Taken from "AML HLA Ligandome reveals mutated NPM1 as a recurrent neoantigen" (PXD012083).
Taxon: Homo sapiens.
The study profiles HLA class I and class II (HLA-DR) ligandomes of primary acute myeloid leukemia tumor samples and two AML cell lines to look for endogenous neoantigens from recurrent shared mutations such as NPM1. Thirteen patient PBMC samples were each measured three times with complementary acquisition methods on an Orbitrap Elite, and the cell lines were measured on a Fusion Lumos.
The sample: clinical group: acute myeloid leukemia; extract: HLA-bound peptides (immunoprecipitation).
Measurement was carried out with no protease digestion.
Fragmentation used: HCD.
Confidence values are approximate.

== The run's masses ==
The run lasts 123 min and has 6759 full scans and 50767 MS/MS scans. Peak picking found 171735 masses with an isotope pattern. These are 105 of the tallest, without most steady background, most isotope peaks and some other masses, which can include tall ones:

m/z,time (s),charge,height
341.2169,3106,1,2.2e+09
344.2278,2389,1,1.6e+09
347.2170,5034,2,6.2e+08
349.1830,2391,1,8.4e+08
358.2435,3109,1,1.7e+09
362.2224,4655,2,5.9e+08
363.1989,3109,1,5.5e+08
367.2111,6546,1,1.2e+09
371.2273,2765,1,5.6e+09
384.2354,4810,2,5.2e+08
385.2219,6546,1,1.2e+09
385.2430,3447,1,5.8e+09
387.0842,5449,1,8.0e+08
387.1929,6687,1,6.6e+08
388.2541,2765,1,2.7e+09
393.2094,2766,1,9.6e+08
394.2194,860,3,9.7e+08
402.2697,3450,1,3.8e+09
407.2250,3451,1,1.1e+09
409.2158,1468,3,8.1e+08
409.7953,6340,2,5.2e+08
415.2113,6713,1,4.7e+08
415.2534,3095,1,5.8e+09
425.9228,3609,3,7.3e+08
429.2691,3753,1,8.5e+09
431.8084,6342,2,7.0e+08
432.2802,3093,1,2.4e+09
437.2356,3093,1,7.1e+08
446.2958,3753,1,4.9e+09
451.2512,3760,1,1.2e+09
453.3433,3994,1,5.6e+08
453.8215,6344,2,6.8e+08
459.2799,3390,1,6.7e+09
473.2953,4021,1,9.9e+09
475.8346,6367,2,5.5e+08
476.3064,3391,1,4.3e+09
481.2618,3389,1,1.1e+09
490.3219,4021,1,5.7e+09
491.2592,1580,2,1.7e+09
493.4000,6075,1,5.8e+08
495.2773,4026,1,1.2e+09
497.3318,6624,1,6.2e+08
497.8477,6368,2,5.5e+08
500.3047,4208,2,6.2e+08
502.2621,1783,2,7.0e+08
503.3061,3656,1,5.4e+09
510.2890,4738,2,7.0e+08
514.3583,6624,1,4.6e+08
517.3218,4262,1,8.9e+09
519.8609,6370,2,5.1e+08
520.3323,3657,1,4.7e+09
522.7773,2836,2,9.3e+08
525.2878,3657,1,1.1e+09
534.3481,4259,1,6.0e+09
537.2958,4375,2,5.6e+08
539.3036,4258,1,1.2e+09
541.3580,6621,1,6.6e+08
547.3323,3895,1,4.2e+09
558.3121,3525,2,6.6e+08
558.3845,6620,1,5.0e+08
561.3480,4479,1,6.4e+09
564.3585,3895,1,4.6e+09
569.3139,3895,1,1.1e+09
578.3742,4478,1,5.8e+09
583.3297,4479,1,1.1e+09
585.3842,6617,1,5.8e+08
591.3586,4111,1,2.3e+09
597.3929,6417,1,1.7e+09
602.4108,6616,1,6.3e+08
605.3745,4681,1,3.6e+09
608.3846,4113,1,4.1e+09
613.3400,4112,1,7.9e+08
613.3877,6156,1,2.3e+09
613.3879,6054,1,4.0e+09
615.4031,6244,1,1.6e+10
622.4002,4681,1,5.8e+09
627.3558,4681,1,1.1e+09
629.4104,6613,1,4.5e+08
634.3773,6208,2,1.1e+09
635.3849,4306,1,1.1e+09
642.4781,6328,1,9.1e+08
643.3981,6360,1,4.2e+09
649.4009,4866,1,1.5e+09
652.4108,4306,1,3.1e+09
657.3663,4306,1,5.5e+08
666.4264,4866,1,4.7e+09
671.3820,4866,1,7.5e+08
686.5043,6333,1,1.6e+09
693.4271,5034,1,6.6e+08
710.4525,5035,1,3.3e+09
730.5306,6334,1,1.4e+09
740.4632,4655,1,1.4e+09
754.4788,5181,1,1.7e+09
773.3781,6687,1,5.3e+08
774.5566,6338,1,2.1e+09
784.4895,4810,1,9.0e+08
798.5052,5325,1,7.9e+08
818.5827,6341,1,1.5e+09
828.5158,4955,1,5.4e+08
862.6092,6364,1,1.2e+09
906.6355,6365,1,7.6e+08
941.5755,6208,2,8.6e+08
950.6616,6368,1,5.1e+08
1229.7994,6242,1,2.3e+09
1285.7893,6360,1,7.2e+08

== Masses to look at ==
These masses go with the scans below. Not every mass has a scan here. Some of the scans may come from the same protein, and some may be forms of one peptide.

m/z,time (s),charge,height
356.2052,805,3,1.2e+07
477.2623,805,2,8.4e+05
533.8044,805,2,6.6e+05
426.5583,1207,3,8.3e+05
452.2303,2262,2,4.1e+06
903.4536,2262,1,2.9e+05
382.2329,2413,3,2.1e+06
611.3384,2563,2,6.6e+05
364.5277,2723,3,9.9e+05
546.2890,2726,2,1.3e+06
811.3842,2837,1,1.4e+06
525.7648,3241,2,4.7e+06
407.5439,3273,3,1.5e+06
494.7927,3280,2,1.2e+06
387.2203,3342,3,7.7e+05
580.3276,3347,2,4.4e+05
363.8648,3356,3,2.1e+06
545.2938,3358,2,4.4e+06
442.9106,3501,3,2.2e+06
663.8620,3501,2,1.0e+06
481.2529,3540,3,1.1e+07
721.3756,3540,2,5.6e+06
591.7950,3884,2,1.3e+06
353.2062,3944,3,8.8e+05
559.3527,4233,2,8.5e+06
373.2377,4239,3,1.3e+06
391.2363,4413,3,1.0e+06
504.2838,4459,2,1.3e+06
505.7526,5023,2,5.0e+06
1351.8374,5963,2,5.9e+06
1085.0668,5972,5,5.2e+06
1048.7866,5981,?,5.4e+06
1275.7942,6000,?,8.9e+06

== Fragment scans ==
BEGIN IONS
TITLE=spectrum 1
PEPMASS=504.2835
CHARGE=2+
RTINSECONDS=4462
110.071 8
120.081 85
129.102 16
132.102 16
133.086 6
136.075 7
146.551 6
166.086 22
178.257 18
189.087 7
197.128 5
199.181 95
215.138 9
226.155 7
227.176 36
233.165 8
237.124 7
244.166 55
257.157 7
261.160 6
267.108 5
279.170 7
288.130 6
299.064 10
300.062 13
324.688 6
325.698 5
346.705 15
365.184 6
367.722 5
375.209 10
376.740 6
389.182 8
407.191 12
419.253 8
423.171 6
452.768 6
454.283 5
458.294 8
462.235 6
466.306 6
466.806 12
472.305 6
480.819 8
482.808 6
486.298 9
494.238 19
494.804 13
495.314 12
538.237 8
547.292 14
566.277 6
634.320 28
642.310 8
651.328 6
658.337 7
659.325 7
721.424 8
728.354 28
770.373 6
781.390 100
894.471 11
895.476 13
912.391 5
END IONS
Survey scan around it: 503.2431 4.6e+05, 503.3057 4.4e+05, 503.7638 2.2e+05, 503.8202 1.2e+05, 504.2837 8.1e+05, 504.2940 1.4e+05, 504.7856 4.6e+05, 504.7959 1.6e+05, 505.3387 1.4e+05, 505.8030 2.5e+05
Candidate: LLFSATMPK, probability 99%
Source protein: Probable ATP-dependent RNA helicase DDX41 (DDX41, Q9UJV9)
Ion assignments:
mz,ion
244.166,y2
375.209,y3
547.292,y5
634.320,y6
781.390,y7
894.471,y8
227.176,b2
129.102,y1-H2O
226.155,y2-H2O
199.181,a2
233.165,internal-LF-CO
261.160,internal-LF
407.191,internal-FSAT
120.081,immonium F

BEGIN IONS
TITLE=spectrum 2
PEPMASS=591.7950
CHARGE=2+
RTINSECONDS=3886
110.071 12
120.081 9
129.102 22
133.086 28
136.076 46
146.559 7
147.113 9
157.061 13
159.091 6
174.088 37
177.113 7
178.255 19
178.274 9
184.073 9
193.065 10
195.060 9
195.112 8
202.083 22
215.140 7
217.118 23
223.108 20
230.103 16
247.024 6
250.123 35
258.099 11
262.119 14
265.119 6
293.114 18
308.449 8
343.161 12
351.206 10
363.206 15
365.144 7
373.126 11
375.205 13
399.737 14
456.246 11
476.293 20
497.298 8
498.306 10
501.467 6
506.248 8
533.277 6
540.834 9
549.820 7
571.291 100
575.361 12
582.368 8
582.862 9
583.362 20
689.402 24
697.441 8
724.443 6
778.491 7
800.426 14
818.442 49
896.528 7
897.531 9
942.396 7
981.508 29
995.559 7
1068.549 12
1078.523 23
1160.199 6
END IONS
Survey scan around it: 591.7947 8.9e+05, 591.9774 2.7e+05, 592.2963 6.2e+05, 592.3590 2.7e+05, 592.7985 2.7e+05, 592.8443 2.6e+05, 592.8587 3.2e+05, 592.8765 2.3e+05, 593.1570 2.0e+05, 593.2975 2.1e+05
Candidate: NSYENVLICK, probability 99%
Source protein: Linker for activation of T-cells family member 2 (LAT2, Q9GZY6)
Ion assignments:
mz,ion
147.113,y1
250.123,y2
363.206,y3
476.293,y4
575.361,y5
689.402,y6
818.442,y7
981.508,y8
1068.549,y9
202.083,b2
365.144,b3
129.102,y1-H2O
800.426,y7-H2O
184.073,b2-H2O
174.088,a2
343.161,internal-ENV
456.246,internal-ENVL
136.076,immonium Y

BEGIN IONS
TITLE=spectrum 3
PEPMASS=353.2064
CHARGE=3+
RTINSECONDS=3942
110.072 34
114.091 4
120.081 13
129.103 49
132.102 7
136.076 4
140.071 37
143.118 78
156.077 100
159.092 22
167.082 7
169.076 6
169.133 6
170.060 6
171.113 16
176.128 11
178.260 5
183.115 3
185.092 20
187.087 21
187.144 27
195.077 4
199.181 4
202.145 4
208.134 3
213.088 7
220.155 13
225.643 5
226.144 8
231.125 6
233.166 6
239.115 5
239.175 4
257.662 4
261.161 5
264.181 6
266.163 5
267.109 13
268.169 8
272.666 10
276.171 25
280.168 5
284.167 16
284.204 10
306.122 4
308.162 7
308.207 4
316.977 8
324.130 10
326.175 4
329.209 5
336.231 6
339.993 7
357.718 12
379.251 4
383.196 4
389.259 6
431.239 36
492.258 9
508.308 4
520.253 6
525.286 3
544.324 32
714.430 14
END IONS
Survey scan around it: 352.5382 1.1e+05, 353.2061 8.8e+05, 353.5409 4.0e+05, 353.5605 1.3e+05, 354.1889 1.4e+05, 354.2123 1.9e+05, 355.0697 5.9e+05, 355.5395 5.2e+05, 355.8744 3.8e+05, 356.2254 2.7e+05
Candidate: ETIGIIFKH, probability 99%
Source protein: Phosphatidylinositol 4,5-bisphosphate 3-kinase catalytic subunit gamma isoform (PIK3CG, P48736)
Ion assignments:
mz,ion
156.077,y1
431.239,y3
544.324,y4
272.666,y4 2+
329.209,y5 2+
714.430,y6
357.718,y6 2+
266.163,y2-H2O
213.088,b2-H2O
326.175,b3-H2O
383.196,b4-H2O
110.072,immonium H
120.081,immonium F

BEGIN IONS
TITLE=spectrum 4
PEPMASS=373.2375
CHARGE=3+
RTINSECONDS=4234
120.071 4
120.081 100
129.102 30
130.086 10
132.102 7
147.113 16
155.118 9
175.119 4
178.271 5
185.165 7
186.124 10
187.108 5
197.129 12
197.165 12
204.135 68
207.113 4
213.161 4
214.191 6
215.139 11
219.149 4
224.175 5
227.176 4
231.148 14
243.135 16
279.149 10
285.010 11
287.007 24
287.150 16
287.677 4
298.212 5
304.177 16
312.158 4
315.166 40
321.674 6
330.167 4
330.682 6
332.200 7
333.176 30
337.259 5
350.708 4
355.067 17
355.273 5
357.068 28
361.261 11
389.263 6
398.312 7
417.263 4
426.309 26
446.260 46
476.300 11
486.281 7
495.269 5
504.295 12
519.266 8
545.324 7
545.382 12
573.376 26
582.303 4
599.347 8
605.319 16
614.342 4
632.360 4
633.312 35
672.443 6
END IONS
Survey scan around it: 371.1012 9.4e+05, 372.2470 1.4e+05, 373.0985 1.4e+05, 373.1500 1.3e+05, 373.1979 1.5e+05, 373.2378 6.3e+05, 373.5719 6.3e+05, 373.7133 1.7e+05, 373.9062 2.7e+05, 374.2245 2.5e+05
Candidate: KIIAFVLEGK, probability 99%
Source protein: Trans-Golgi network integral membrane protein 2 (TGOLN2, O43493)
Ion assignments:
mz,ion
147.113,y1
204.135,y2
333.176,y3
446.260,y4
545.324,y5
355.273,b3
426.309,b4
573.376,b5
672.443,b6
129.102,y1-H2O
130.086,y1-NH3
186.124,y2-H2O
187.108,y2-NH3
315.166,y3-H2O
224.175,b2-H2O
337.259,b3-H2O
214.191,a2
398.312,a4
545.382,a5
185.165,internal-VL-CO
213.161,internal-VL
215.139,internal-LE-CO
227.176,internal-II
243.135,internal-LE
298.212,internal-IIA
120.081,immonium F

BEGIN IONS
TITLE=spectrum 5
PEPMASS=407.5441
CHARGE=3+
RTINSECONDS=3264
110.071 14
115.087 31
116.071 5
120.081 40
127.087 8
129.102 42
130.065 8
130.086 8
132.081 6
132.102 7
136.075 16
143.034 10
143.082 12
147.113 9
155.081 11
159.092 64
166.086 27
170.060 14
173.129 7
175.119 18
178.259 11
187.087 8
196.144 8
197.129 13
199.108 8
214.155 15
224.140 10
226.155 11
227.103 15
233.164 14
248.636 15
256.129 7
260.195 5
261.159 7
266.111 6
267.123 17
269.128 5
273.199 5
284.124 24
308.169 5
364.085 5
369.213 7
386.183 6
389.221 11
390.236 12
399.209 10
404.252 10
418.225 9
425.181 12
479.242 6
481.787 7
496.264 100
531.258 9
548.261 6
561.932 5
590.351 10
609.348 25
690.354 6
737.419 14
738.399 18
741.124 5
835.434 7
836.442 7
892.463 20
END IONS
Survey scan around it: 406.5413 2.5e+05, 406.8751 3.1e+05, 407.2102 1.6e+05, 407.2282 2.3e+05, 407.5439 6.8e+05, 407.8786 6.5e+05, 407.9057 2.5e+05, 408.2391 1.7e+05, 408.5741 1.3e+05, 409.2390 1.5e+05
Candidate: AAWGPELPSHR, probability 99%
Source protein: Holliday junction recognition protein (HJURP, Q8NCD3)
Ion assignments:
mz,ion
175.119,y1
399.209,y3
496.264,y4
248.636,y4 2+
609.348,y5
418.225,y7 2+
892.463,y8
143.082,b2
386.183,b4
479.242,y4-NH3
531.258,y9-NH3 2+
115.087,a2
127.087,internal-GP-CO
155.081,internal-GP
199.108,internal-PE-CO
227.103,internal-PE
284.124,internal-GPE
110.071,immonium H
159.092,immonium W

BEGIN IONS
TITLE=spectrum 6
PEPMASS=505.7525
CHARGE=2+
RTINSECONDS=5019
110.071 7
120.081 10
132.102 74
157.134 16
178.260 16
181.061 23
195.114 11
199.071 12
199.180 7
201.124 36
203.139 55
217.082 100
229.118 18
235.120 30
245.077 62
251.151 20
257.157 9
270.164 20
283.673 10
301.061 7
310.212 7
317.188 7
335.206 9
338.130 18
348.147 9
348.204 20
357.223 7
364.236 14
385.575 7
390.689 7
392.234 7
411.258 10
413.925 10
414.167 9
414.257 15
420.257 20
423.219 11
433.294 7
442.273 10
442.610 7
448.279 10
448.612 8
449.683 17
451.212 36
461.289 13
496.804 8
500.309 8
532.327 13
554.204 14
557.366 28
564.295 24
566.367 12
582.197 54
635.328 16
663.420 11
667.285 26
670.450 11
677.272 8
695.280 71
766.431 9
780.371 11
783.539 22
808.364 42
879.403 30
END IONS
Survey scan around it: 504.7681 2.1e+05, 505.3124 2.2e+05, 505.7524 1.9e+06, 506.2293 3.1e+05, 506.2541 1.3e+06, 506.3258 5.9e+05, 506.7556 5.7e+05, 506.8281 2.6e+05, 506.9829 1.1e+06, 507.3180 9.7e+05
Candidate: DECPHLIAL, probability 99%
Source protein: Serine/threonine-protein kinase RIO2 (RIOK2, Q9BVS4)
Ion assignments:
mz,ion
132.102,y1
203.139,y2
566.367,y5
663.420,y6
766.431,y7
245.077,b2
582.197,b5
695.280,b6
348.147,b6 2+
808.364,b7
879.403,b8
677.272,b6-H2O
217.082,a2
554.204,a5
667.285,a6
780.371,a7
235.120,internal-PH
251.151,internal-HL
338.130,internal-CPH
348.204,internal-PHL
364.236,internal-HLI
451.212,internal-CPHL
461.289,internal-PHLI
532.327,internal-PHLIA
110.071,immonium H

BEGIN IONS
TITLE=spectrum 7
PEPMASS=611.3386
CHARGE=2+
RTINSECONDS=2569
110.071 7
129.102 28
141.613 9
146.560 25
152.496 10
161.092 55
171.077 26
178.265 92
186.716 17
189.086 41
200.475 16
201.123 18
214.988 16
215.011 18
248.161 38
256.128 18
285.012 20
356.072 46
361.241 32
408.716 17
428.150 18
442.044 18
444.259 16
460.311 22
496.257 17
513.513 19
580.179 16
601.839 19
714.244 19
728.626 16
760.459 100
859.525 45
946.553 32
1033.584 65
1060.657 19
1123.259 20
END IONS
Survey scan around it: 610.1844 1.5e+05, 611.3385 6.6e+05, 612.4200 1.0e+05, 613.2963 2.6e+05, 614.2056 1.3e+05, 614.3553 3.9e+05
Candidate: TSSSVSNVVITK, probability 99%
Source protein: Epidermal growth factor receptor substrate 15 (EPS15, P42566)
Ion assignments:
mz,ion
248.161,y2
361.241,y3
460.311,y4
760.459,y7
859.525,y8
946.553,y9
1033.584,y10
189.086,b2
129.102,y1-H2O
171.077,b2-H2O
161.092,a2

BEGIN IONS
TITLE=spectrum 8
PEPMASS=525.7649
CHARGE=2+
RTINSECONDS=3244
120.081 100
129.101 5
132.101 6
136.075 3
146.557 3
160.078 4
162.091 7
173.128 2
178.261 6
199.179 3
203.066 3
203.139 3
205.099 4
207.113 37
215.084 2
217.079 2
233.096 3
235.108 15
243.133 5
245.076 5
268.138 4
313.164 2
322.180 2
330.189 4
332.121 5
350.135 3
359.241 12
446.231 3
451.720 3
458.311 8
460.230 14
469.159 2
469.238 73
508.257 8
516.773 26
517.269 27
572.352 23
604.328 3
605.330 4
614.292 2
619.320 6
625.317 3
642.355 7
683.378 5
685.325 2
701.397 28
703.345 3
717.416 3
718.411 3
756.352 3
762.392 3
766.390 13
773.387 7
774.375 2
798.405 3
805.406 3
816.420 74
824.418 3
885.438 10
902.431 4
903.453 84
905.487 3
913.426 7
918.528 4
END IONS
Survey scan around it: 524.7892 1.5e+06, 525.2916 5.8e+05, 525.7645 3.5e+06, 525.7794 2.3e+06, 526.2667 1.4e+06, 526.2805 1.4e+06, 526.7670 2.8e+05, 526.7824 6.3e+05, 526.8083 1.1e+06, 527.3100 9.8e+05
Candidate: FSDENVRAI, probability 99%
Source protein: Phosphatidylinositol 4,5-bisphosphate 3-kinase catalytic subunit gamma isoform (PIK3CG, P48736)
Ion assignments:
mz,ion
132.101,y1
203.139,y2
359.241,y3
458.311,y4
572.352,y5
701.397,y6
816.420,y7
903.453,y8
235.108,b2
350.135,b3
683.378,y6-H2O
798.405,y7-H2O
885.438,y8-H2O
332.121,b3-H2O
207.113,a2
203.066,internal-SD
245.076,internal-DE
120.081,immonium F

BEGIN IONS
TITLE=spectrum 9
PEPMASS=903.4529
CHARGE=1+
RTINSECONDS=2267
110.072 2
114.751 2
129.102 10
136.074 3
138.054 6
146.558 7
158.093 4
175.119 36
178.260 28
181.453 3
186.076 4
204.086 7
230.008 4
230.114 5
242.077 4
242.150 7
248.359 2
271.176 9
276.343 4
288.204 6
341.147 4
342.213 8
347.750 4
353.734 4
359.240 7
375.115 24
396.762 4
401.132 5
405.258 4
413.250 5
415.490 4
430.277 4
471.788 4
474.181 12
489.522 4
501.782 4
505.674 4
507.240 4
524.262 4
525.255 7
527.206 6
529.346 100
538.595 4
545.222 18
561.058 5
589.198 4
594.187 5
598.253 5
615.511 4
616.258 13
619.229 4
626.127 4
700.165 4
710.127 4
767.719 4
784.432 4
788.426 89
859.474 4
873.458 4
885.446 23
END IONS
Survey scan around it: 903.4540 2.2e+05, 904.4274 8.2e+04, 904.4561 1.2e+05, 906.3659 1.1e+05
Candidate: DSGDVAALR, probability 99%
Source protein: Signal transducer and activator of transcription 3 (STAT3, P40763)
Ion assignments:
mz,ion
175.119,y1
288.204,y2
359.240,y3
430.277,y4
529.346,y5
788.426,y8
375.115,b4
474.181,b5
545.222,b6
616.258,b7
413.250,y4-NH3
527.206,b6-H2O
598.253,b7-H2O
885.446,p-H2O
242.150,internal-VAA

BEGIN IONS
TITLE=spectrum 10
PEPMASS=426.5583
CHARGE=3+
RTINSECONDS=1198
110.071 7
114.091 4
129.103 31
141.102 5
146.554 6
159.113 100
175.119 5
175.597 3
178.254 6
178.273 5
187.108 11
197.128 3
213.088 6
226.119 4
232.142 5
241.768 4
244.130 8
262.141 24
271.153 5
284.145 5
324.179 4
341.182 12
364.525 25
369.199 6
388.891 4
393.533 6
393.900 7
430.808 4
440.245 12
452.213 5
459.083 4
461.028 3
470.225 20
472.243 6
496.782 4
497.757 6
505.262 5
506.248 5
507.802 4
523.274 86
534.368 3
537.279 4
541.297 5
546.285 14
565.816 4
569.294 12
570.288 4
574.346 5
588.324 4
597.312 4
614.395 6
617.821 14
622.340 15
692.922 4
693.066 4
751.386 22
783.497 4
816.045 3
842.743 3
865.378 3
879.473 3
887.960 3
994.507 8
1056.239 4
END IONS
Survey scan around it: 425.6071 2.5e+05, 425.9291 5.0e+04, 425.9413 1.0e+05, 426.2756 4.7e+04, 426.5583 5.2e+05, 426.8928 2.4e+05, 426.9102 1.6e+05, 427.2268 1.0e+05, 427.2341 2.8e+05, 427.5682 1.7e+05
Candidate: SVPDKEVPGHGR, probability 99%
Source protein: Holliday junction recognition protein (HJURP, Q8NCD3)
Ion assignments:
mz,ion
175.119,y1
232.142,y2
369.199,y3
523.274,y5
262.141,y5 2+
622.340,y6
751.386,y7
879.473,y8
440.245,y8 2+
994.507,y9
497.757,y9 2+
546.285,y10 2+
364.525,y10 3+
187.108,b2
506.248,y5-NH3
537.279,y10-H2O 2+
159.113,a2
197.128,internal-VP
213.088,internal-PD
244.130,internal-DK
341.182,internal-PDK
470.225,internal-PDKE
472.243,internal-DKEV
569.294,internal-PDKEV
110.071,immonium H

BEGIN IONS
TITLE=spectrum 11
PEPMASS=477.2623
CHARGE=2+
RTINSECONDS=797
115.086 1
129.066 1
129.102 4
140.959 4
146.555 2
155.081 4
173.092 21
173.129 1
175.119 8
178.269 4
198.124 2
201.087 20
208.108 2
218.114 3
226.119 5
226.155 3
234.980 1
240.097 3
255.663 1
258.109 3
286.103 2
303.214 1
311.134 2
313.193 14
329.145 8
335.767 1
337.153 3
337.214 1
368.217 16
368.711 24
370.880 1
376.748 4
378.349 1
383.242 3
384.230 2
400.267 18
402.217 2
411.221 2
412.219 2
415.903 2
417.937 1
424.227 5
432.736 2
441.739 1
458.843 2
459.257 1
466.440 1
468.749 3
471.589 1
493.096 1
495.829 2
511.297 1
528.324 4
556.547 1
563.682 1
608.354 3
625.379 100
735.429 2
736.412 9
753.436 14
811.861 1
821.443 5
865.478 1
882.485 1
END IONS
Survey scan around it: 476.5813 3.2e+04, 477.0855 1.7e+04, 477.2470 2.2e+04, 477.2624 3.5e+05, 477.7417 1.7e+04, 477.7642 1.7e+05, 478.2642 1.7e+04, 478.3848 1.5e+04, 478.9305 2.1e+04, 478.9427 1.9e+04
Candidate: AEQPQPKR, probability 99%
Source protein: CDC42 small effector protein 2 (CDC42SE2, Q9NRR3)
Ion assignments:
mz,ion
175.119,y1
303.214,y2
400.267,y3
528.324,y4
625.379,y5
313.193,y5 2+
753.436,y6
882.485,y7
441.739,y7 2+
201.087,b2
329.145,b3
383.242,y3-NH3
511.297,y4-NH3
608.354,y5-NH3
736.412,y6-NH3
368.711,y6-NH3 2+
432.736,y7-H2O 2+
311.134,b3-H2O
173.092,a2
468.749,p-NH3 2+
198.124,internal-QP-CO
226.119,internal-QP
226.155,internal-PK
240.097,internal-EQ-H2O
258.109,internal-EQ

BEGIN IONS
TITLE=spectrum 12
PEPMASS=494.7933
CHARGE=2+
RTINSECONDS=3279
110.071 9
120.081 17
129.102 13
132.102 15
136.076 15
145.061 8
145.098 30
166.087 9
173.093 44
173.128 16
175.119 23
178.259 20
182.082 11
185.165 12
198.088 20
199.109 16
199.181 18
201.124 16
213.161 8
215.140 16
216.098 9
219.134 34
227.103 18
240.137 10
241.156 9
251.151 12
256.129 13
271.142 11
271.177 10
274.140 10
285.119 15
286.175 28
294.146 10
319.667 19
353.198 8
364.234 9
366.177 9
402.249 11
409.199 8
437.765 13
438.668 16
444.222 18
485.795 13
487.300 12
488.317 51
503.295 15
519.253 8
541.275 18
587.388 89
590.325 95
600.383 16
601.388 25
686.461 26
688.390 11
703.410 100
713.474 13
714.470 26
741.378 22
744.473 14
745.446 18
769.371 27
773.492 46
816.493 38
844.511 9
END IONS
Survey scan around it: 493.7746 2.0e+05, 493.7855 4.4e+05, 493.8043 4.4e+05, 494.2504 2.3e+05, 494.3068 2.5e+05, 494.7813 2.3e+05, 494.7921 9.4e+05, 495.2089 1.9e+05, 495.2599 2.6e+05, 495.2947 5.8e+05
Candidate: GSASVVTVLR, probability 98%
Source protein: Neuroplastin (NPTN, Q9Y639)
Ion assignments:
mz,ion
175.119,y1
488.317,y4
587.388,y5
686.461,y6
773.492,y7
844.511,y8
145.061,b2
216.098,b3
271.177,y2-NH3
198.088,b3-H2O
285.119,b4-H2O
485.795,p-H2O 2+
286.175,internal-SVV

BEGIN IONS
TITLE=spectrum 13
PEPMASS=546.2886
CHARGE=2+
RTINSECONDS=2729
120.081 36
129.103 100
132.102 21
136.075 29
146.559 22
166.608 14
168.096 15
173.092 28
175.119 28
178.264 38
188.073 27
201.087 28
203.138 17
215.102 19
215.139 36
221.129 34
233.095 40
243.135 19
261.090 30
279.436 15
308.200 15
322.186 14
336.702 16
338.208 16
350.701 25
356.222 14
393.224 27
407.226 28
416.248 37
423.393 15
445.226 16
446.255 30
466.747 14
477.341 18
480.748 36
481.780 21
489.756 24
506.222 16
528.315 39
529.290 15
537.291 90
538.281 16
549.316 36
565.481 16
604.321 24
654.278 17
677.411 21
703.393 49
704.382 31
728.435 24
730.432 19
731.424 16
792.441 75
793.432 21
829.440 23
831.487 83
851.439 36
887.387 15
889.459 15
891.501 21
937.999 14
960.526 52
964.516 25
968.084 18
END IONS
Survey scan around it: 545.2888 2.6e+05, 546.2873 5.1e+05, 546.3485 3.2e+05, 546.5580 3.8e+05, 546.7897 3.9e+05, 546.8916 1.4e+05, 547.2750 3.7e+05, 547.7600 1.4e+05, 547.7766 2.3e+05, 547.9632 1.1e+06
Candidate: MEKVRNMAL, probability 95%
Source protein: DENN domain-containing protein 1A (DENND1A, Q8TEH3)
Ion assignments:
mz,ion
132.102,y1
203.138,y2
604.321,y5
703.393,y6
831.487,y7
416.248,y7 2+
960.526,y8
261.090,b2
445.226,b7 2+
480.748,b8 2+
233.095,a2
537.291,p-H2O 2+

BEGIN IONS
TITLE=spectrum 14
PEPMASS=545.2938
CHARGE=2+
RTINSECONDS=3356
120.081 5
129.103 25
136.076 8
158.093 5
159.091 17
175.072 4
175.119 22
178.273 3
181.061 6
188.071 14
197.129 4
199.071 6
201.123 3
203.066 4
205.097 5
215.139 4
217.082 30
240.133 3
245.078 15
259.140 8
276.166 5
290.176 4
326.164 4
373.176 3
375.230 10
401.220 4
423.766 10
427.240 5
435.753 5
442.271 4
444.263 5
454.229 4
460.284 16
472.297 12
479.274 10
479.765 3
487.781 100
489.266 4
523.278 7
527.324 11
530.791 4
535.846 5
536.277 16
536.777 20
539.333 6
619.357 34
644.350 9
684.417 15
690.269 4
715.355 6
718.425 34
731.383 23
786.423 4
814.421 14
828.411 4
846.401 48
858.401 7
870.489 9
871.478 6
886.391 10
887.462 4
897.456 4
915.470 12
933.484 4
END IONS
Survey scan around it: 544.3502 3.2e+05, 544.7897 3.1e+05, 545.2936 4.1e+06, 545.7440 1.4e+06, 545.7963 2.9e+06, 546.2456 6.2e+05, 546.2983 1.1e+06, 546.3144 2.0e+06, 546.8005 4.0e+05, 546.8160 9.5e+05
Candidate: DSWRGLVTR, probability 99%
Source protein: Phosphatidylserine lipase ABHD16A (ABHD16A, O95870)
Ion assignments:
mz,ion
175.119,y1
276.166,y2
375.230,y3
444.263,y7 2+
487.781,y8 2+
203.066,b2
715.355,b6
814.421,b7
915.470,b8
158.093,y1-NH3
259.140,y2-NH3
527.324,y5-H2O
684.417,y6-NH3
870.489,y7-NH3
435.753,y7-NH3 2+
897.456,b8-H2O
175.072,a2
786.423,a7
536.777,p-NH3 2+
159.091,immonium W

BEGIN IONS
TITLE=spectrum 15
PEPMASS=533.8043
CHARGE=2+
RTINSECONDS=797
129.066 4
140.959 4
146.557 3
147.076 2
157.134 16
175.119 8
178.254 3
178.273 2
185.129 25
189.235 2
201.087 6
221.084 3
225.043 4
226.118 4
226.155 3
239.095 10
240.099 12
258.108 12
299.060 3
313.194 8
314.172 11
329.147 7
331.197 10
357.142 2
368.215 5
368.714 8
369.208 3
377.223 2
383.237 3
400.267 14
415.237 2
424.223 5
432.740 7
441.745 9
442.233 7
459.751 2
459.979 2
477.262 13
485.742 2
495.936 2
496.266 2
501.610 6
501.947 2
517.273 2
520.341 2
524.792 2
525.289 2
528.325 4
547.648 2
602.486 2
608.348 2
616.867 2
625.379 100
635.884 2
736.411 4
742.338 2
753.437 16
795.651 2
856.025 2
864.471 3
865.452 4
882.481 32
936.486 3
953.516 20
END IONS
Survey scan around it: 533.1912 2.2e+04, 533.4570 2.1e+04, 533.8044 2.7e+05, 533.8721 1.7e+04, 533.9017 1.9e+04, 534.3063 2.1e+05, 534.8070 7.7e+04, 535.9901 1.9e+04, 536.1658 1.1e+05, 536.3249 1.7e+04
Relative to scan 11, this peptide measures about 113.08 Da heavier. Shared peaks include scan 11's y1, y3, y4, y5, y5 2+, y6, y7 and y7 2+. Shifted by that mass: that scan's b2 to 314.172 (b3 here), b3 to 442.233 (b4 here).
Candidate: IAEQPQPKR, probability 99%
Source protein: CDC42 small effector protein 2 (CDC42SE2, Q9NRR3)
Ion assignments:
mz,ion
175.119,y1
400.267,y3
528.325,y4
625.379,y5
313.194,y5 2+
753.437,y6
377.223,y6 2+
882.481,y7
441.745,y7 2+
953.516,y8
477.262,y8 2+
185.129,b2
314.172,b3
442.233,b4
383.237,y3-NH3
608.348,y5-NH3
736.411,y6-NH3
864.471,y7-H2O
865.452,y7-NH3
432.740,y7-H2O 2+
936.486,y8-NH3
424.223,b4-H2O
157.134,a2
525.289,p-NH3 2+
201.087,internal-AE
226.118,internal-QP
226.155,internal-PK
240.099,internal-EQ-H2O
258.108,internal-EQ
329.147,internal-AEQ

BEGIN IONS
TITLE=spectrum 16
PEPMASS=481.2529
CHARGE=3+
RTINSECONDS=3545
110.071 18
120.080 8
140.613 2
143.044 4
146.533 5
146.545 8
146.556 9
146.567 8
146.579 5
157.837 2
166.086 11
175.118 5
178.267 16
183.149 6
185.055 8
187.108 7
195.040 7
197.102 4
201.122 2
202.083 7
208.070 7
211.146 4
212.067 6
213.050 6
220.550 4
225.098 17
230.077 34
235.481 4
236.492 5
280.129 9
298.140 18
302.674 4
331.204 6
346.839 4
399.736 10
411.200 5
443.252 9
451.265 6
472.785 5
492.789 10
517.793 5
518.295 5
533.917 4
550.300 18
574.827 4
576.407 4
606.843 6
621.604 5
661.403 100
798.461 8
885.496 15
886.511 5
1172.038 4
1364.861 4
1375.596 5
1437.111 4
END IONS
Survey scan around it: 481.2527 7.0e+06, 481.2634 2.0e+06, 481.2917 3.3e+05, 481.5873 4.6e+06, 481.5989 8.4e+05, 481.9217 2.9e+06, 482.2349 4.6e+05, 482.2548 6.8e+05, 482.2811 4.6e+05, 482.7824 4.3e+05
Candidate: DNIDVSHPIIYR, probability 99%
Source protein: Protein fem-1 homolog B (FEM1B, Q9UK73)
Ion assignments:
mz,ion
175.118,y1
451.265,y3
661.403,y5
331.204,y5 2+
798.461,y6
399.736,y6 2+
885.496,y7
443.252,y7 2+
492.789,y8 2+
550.300,y9 2+
606.843,y10 2+
230.077,b2
212.067,b2-H2O
213.050,b2-NH3
202.083,a2
183.149,internal-PI-CO
187.108,internal-VS
197.102,internal-SH-CO
211.146,internal-PI
225.098,internal-SH
110.071,immonium H

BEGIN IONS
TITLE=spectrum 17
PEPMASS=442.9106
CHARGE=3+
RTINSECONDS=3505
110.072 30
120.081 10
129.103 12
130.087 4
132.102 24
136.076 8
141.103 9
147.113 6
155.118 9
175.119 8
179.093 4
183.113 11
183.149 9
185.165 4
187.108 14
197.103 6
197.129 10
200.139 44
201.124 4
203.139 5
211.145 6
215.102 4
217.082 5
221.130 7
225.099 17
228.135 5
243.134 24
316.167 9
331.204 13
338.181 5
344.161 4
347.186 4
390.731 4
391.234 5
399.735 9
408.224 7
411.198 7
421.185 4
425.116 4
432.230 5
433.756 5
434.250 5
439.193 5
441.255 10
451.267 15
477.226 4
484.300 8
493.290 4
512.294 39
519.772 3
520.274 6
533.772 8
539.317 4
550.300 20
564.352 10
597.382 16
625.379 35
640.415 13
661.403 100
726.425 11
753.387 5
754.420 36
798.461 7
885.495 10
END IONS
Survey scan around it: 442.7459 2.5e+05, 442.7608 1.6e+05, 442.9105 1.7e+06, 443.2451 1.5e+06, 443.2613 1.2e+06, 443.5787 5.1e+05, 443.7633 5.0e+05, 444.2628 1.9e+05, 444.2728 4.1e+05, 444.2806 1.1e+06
Compared with scan 16, the neutral mass is about 115.03 Da lighter. Shared peaks include scan 16's y1, y3, y5, y5 2+, y6, y6 2+, y7 and y9 2+.
Candidate: NIDVSHPIIYR, probability 99%
Source protein: Protein fem-1 homolog B (FEM1B, Q9UK73)
Ion assignments:
mz,ion
175.119,y1
338.181,y2
451.267,y3
564.352,y4
661.403,y5
331.204,y5 2+
798.461,y6
399.735,y6 2+
885.495,y7
550.300,y9 2+
228.135,b2
434.250,y7-H2O 2+
200.139,a2
439.193,internal-DVSH
110.072,immonium H
136.076,immonium Y

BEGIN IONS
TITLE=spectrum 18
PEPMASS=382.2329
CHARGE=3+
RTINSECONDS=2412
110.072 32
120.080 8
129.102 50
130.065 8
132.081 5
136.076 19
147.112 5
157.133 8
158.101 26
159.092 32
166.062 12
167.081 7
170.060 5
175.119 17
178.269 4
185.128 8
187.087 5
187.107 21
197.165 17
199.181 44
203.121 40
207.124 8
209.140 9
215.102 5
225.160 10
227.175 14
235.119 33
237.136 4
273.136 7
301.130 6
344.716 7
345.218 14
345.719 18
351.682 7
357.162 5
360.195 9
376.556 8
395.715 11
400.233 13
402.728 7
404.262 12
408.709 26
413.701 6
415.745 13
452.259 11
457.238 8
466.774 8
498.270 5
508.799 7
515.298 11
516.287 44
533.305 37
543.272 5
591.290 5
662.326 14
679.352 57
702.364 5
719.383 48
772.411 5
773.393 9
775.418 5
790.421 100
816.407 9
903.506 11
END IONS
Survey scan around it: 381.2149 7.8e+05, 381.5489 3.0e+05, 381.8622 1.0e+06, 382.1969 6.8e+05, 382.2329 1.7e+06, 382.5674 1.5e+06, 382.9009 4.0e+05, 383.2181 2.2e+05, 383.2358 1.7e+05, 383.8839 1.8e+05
Candidate: KLIAWERTK, probability 99%
Source protein: Serine/threonine-protein kinase RIO2 (RIOK2, Q9BVS4)
Ion assignments:
mz,ion
147.112,y1
404.262,y3
533.305,y4
719.383,y5
360.195,y5 2+
790.421,y6
395.715,y6 2+
903.506,y7
452.259,y7 2+
508.799,y8 2+
129.102,y1-H2O
515.298,y4-H2O
702.364,y5-NH3
351.682,y5-NH3 2+
772.411,y6-H2O
773.393,y6-NH3
225.160,b2-NH3
376.556,p-NH3 3+
543.272,internal-AWER
159.092,immonium W

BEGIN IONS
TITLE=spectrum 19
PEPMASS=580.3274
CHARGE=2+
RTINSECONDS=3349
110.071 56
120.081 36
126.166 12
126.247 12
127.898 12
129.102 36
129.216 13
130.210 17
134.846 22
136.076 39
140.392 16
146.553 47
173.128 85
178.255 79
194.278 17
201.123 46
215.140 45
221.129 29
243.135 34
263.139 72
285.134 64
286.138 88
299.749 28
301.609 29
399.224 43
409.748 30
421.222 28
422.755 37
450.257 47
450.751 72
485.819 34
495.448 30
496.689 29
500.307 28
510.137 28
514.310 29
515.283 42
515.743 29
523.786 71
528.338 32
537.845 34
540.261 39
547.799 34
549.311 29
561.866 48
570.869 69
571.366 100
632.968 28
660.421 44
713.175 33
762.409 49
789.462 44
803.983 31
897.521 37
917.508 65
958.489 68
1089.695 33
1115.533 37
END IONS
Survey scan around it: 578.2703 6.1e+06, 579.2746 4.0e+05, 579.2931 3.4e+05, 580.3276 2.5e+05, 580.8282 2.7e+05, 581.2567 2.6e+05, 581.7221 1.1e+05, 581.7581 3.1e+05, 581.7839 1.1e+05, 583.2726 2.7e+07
Candidate: LEQEKRLPF, probability 99%
Source protein: Probable ATP-dependent RNA helicase DDX41 (DDX41, Q9UJV9)
Ion assignments:
mz,ion
263.139,y2
660.421,y5
789.462,y6
523.786,y8 2+
243.135,b2
897.521,b7
450.257,y7-H2O 2+
450.751,y7-NH3 2+
215.140,a2
120.081,immonium F

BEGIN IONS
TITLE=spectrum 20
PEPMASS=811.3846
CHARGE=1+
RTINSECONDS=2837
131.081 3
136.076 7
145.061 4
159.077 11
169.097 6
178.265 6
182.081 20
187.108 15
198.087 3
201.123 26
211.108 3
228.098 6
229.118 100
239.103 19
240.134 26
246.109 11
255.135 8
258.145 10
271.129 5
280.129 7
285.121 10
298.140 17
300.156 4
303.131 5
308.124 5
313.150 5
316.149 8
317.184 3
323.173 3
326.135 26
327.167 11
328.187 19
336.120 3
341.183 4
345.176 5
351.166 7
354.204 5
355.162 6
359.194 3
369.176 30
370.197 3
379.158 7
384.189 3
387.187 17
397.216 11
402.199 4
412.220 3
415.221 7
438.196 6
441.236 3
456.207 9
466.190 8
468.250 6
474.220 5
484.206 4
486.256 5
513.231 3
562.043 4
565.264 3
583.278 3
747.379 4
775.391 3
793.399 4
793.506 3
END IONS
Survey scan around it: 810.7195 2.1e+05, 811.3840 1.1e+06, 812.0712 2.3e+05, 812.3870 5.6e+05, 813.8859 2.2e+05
Candidate: VEVSASGY, probability 99%
Source protein: Serine/threonine-protein kinase RIO2 (RIOK2, Q9BVS4)
Ion assignments:
mz,ion
182.081,y1
239.103,y2
326.135,y3
484.206,y5
583.278,y6
229.118,b2
328.187,b3
415.221,b4
486.256,b5
308.124,y3-H2O
379.158,y4-H2O
466.190,y5-H2O
565.264,y6-H2O
468.250,b5-H2O
201.123,a2
131.081,internal-SA-CO
145.061,internal-SG
159.077,internal-SA
169.097,internal-VS-H2O
187.108,internal-VS
228.098,internal-SAS-H2O
240.134,internal-VSA-H2O
246.109,internal-SAS
258.145,internal-VSA
298.140,internal-EVS-H2O
303.131,internal-SASG
316.149,internal-EVS
345.176,internal-VSAS
387.187,internal-EVSA
136.076,immonium Y

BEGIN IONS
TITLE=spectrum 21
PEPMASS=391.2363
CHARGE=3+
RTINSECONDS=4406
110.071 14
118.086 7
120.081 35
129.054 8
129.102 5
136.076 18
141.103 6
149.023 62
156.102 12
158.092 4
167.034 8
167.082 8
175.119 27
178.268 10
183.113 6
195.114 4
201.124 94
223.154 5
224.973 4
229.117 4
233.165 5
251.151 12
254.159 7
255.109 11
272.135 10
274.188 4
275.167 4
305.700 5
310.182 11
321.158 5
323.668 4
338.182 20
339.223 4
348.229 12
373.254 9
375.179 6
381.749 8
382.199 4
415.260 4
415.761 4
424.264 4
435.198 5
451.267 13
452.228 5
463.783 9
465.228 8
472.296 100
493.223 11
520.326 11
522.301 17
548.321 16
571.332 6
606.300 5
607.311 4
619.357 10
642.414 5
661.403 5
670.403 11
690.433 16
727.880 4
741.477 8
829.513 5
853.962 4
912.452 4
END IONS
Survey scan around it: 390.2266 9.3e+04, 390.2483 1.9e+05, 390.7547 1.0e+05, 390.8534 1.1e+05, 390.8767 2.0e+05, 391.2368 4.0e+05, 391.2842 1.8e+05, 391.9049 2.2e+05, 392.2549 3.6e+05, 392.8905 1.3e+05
Candidate: DIPRGIFVVR, probability 99%
Source protein: U6 snRNA-associated Sm-like protein LSm1 (LSM1, O15116)
Ion assignments:
mz,ion
175.119,y1
274.188,y2
373.254,y3
520.326,y4
690.433,y6
472.296,y8 2+
229.117,b2
158.092,y1-NH3
829.513,y7-NH3
415.260,y7-NH3 2+
463.783,y8-NH3 2+
201.124,a2
254.159,internal-PR
424.264,internal-IPRG
571.332,internal-PRGIF
670.403,internal-PRGIFV
120.081,immonium F

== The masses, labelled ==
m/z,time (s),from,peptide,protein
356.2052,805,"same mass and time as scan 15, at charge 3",IAEQPQPKR,CDC42SE2
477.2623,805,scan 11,AEQPQPKR,CDC42SE2
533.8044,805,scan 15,IAEQPQPKR,CDC42SE2
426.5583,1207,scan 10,SVPDKEVPGHGR,HJURP
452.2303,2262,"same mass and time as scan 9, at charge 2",DSGDVAALR,STAT3
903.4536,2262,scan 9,DSGDVAALR,STAT3
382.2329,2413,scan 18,KLIAWERTK,RIOK2
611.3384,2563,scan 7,TSSSVSNVVITK,EPS15
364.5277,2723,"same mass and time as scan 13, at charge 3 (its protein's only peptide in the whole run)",MEKVRNMAL,DENND1A (rests on one peptide)
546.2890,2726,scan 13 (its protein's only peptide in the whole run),MEKVRNMAL,DENND1A (rests on one peptide)
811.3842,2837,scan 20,VEVSASGY,RIOK2
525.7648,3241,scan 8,FSDENVRAI,PIK3CG
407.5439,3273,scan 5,AAWGPELPSHR,HJURP
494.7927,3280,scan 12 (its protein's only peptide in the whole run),GSASVVTVLR,NPTN (rests on one peptide)
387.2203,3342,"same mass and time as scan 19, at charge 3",LEQEKRLPF,DDX41
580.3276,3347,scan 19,LEQEKRLPF,DDX41
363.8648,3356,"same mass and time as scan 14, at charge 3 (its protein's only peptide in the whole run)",DSWRGLVTR,ABHD16A (rests on one peptide)
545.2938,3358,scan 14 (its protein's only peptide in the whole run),DSWRGLVTR,ABHD16A (rests on one peptide)
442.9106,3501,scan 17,NIDVSHPIIYR,FEM1B
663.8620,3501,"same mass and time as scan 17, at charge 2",NIDVSHPIIYR,FEM1B
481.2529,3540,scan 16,DNIDVSHPIIYR,FEM1B
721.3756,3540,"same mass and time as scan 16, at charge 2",DNIDVSHPIIYR,FEM1B
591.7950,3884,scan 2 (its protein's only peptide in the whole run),NSYENVLICK,LAT2 (rests on one peptide)
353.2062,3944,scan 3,ETIGIIFKH,PIK3CG
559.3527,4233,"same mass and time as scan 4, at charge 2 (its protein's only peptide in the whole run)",KIIAFVLEGK,TGOLN2 (rests on one peptide)
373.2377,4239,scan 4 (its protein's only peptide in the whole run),KIIAFVLEGK,TGOLN2 (rests on one peptide)
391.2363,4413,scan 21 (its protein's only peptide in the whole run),DIPRGIFVVR,LSM1 (rests on one peptide)
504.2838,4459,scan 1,LLFSATMPK,DDX41
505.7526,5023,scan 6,DECPHLIAL,RIOK2
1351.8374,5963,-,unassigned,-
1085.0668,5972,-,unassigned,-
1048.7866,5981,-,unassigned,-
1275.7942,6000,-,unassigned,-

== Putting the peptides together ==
- Scans 1 and 19: 2 peptides of Probable ATP-dependent RNA helicase DDX41 (DDX41, Q9UJV9). These scans cover residues 244-252 and 372-380 of its 622 residues.
- Scans 3 and 8: 2 peptides of Phosphatidylinositol 4,5-bisphosphate 3-kinase catalytic subunit gamma isoform (PIK3CG, P48736). These scans cover residues 635-643 and 826-834 of its 1102 residues.
- Scans 5 and 10: 2 peptides of Holliday junction recognition protein (HJURP, Q8NCD3). These scans cover residues 97-107 and 563-574 of its 748 residues.
- Scans 6, 18 and 20: 3 peptides of Serine/threonine-protein kinase RIO2 (RIOK2, Q9BVS4). These scans cover residues 60-68, 298-305 and 447-455 of its 552 residues.
- Scans 11 and 15: 2 peptides of CDC42 small effector protein 2 (CDC42SE2, Q9NRR3). These scans cover residues 12-20 of its 84 residues.
- Scans 16 and 17: 2 peptides of Protein fem-1 homolog B (FEM1B, Q9UK73). These scans cover residues 339-350 of its 627 residues.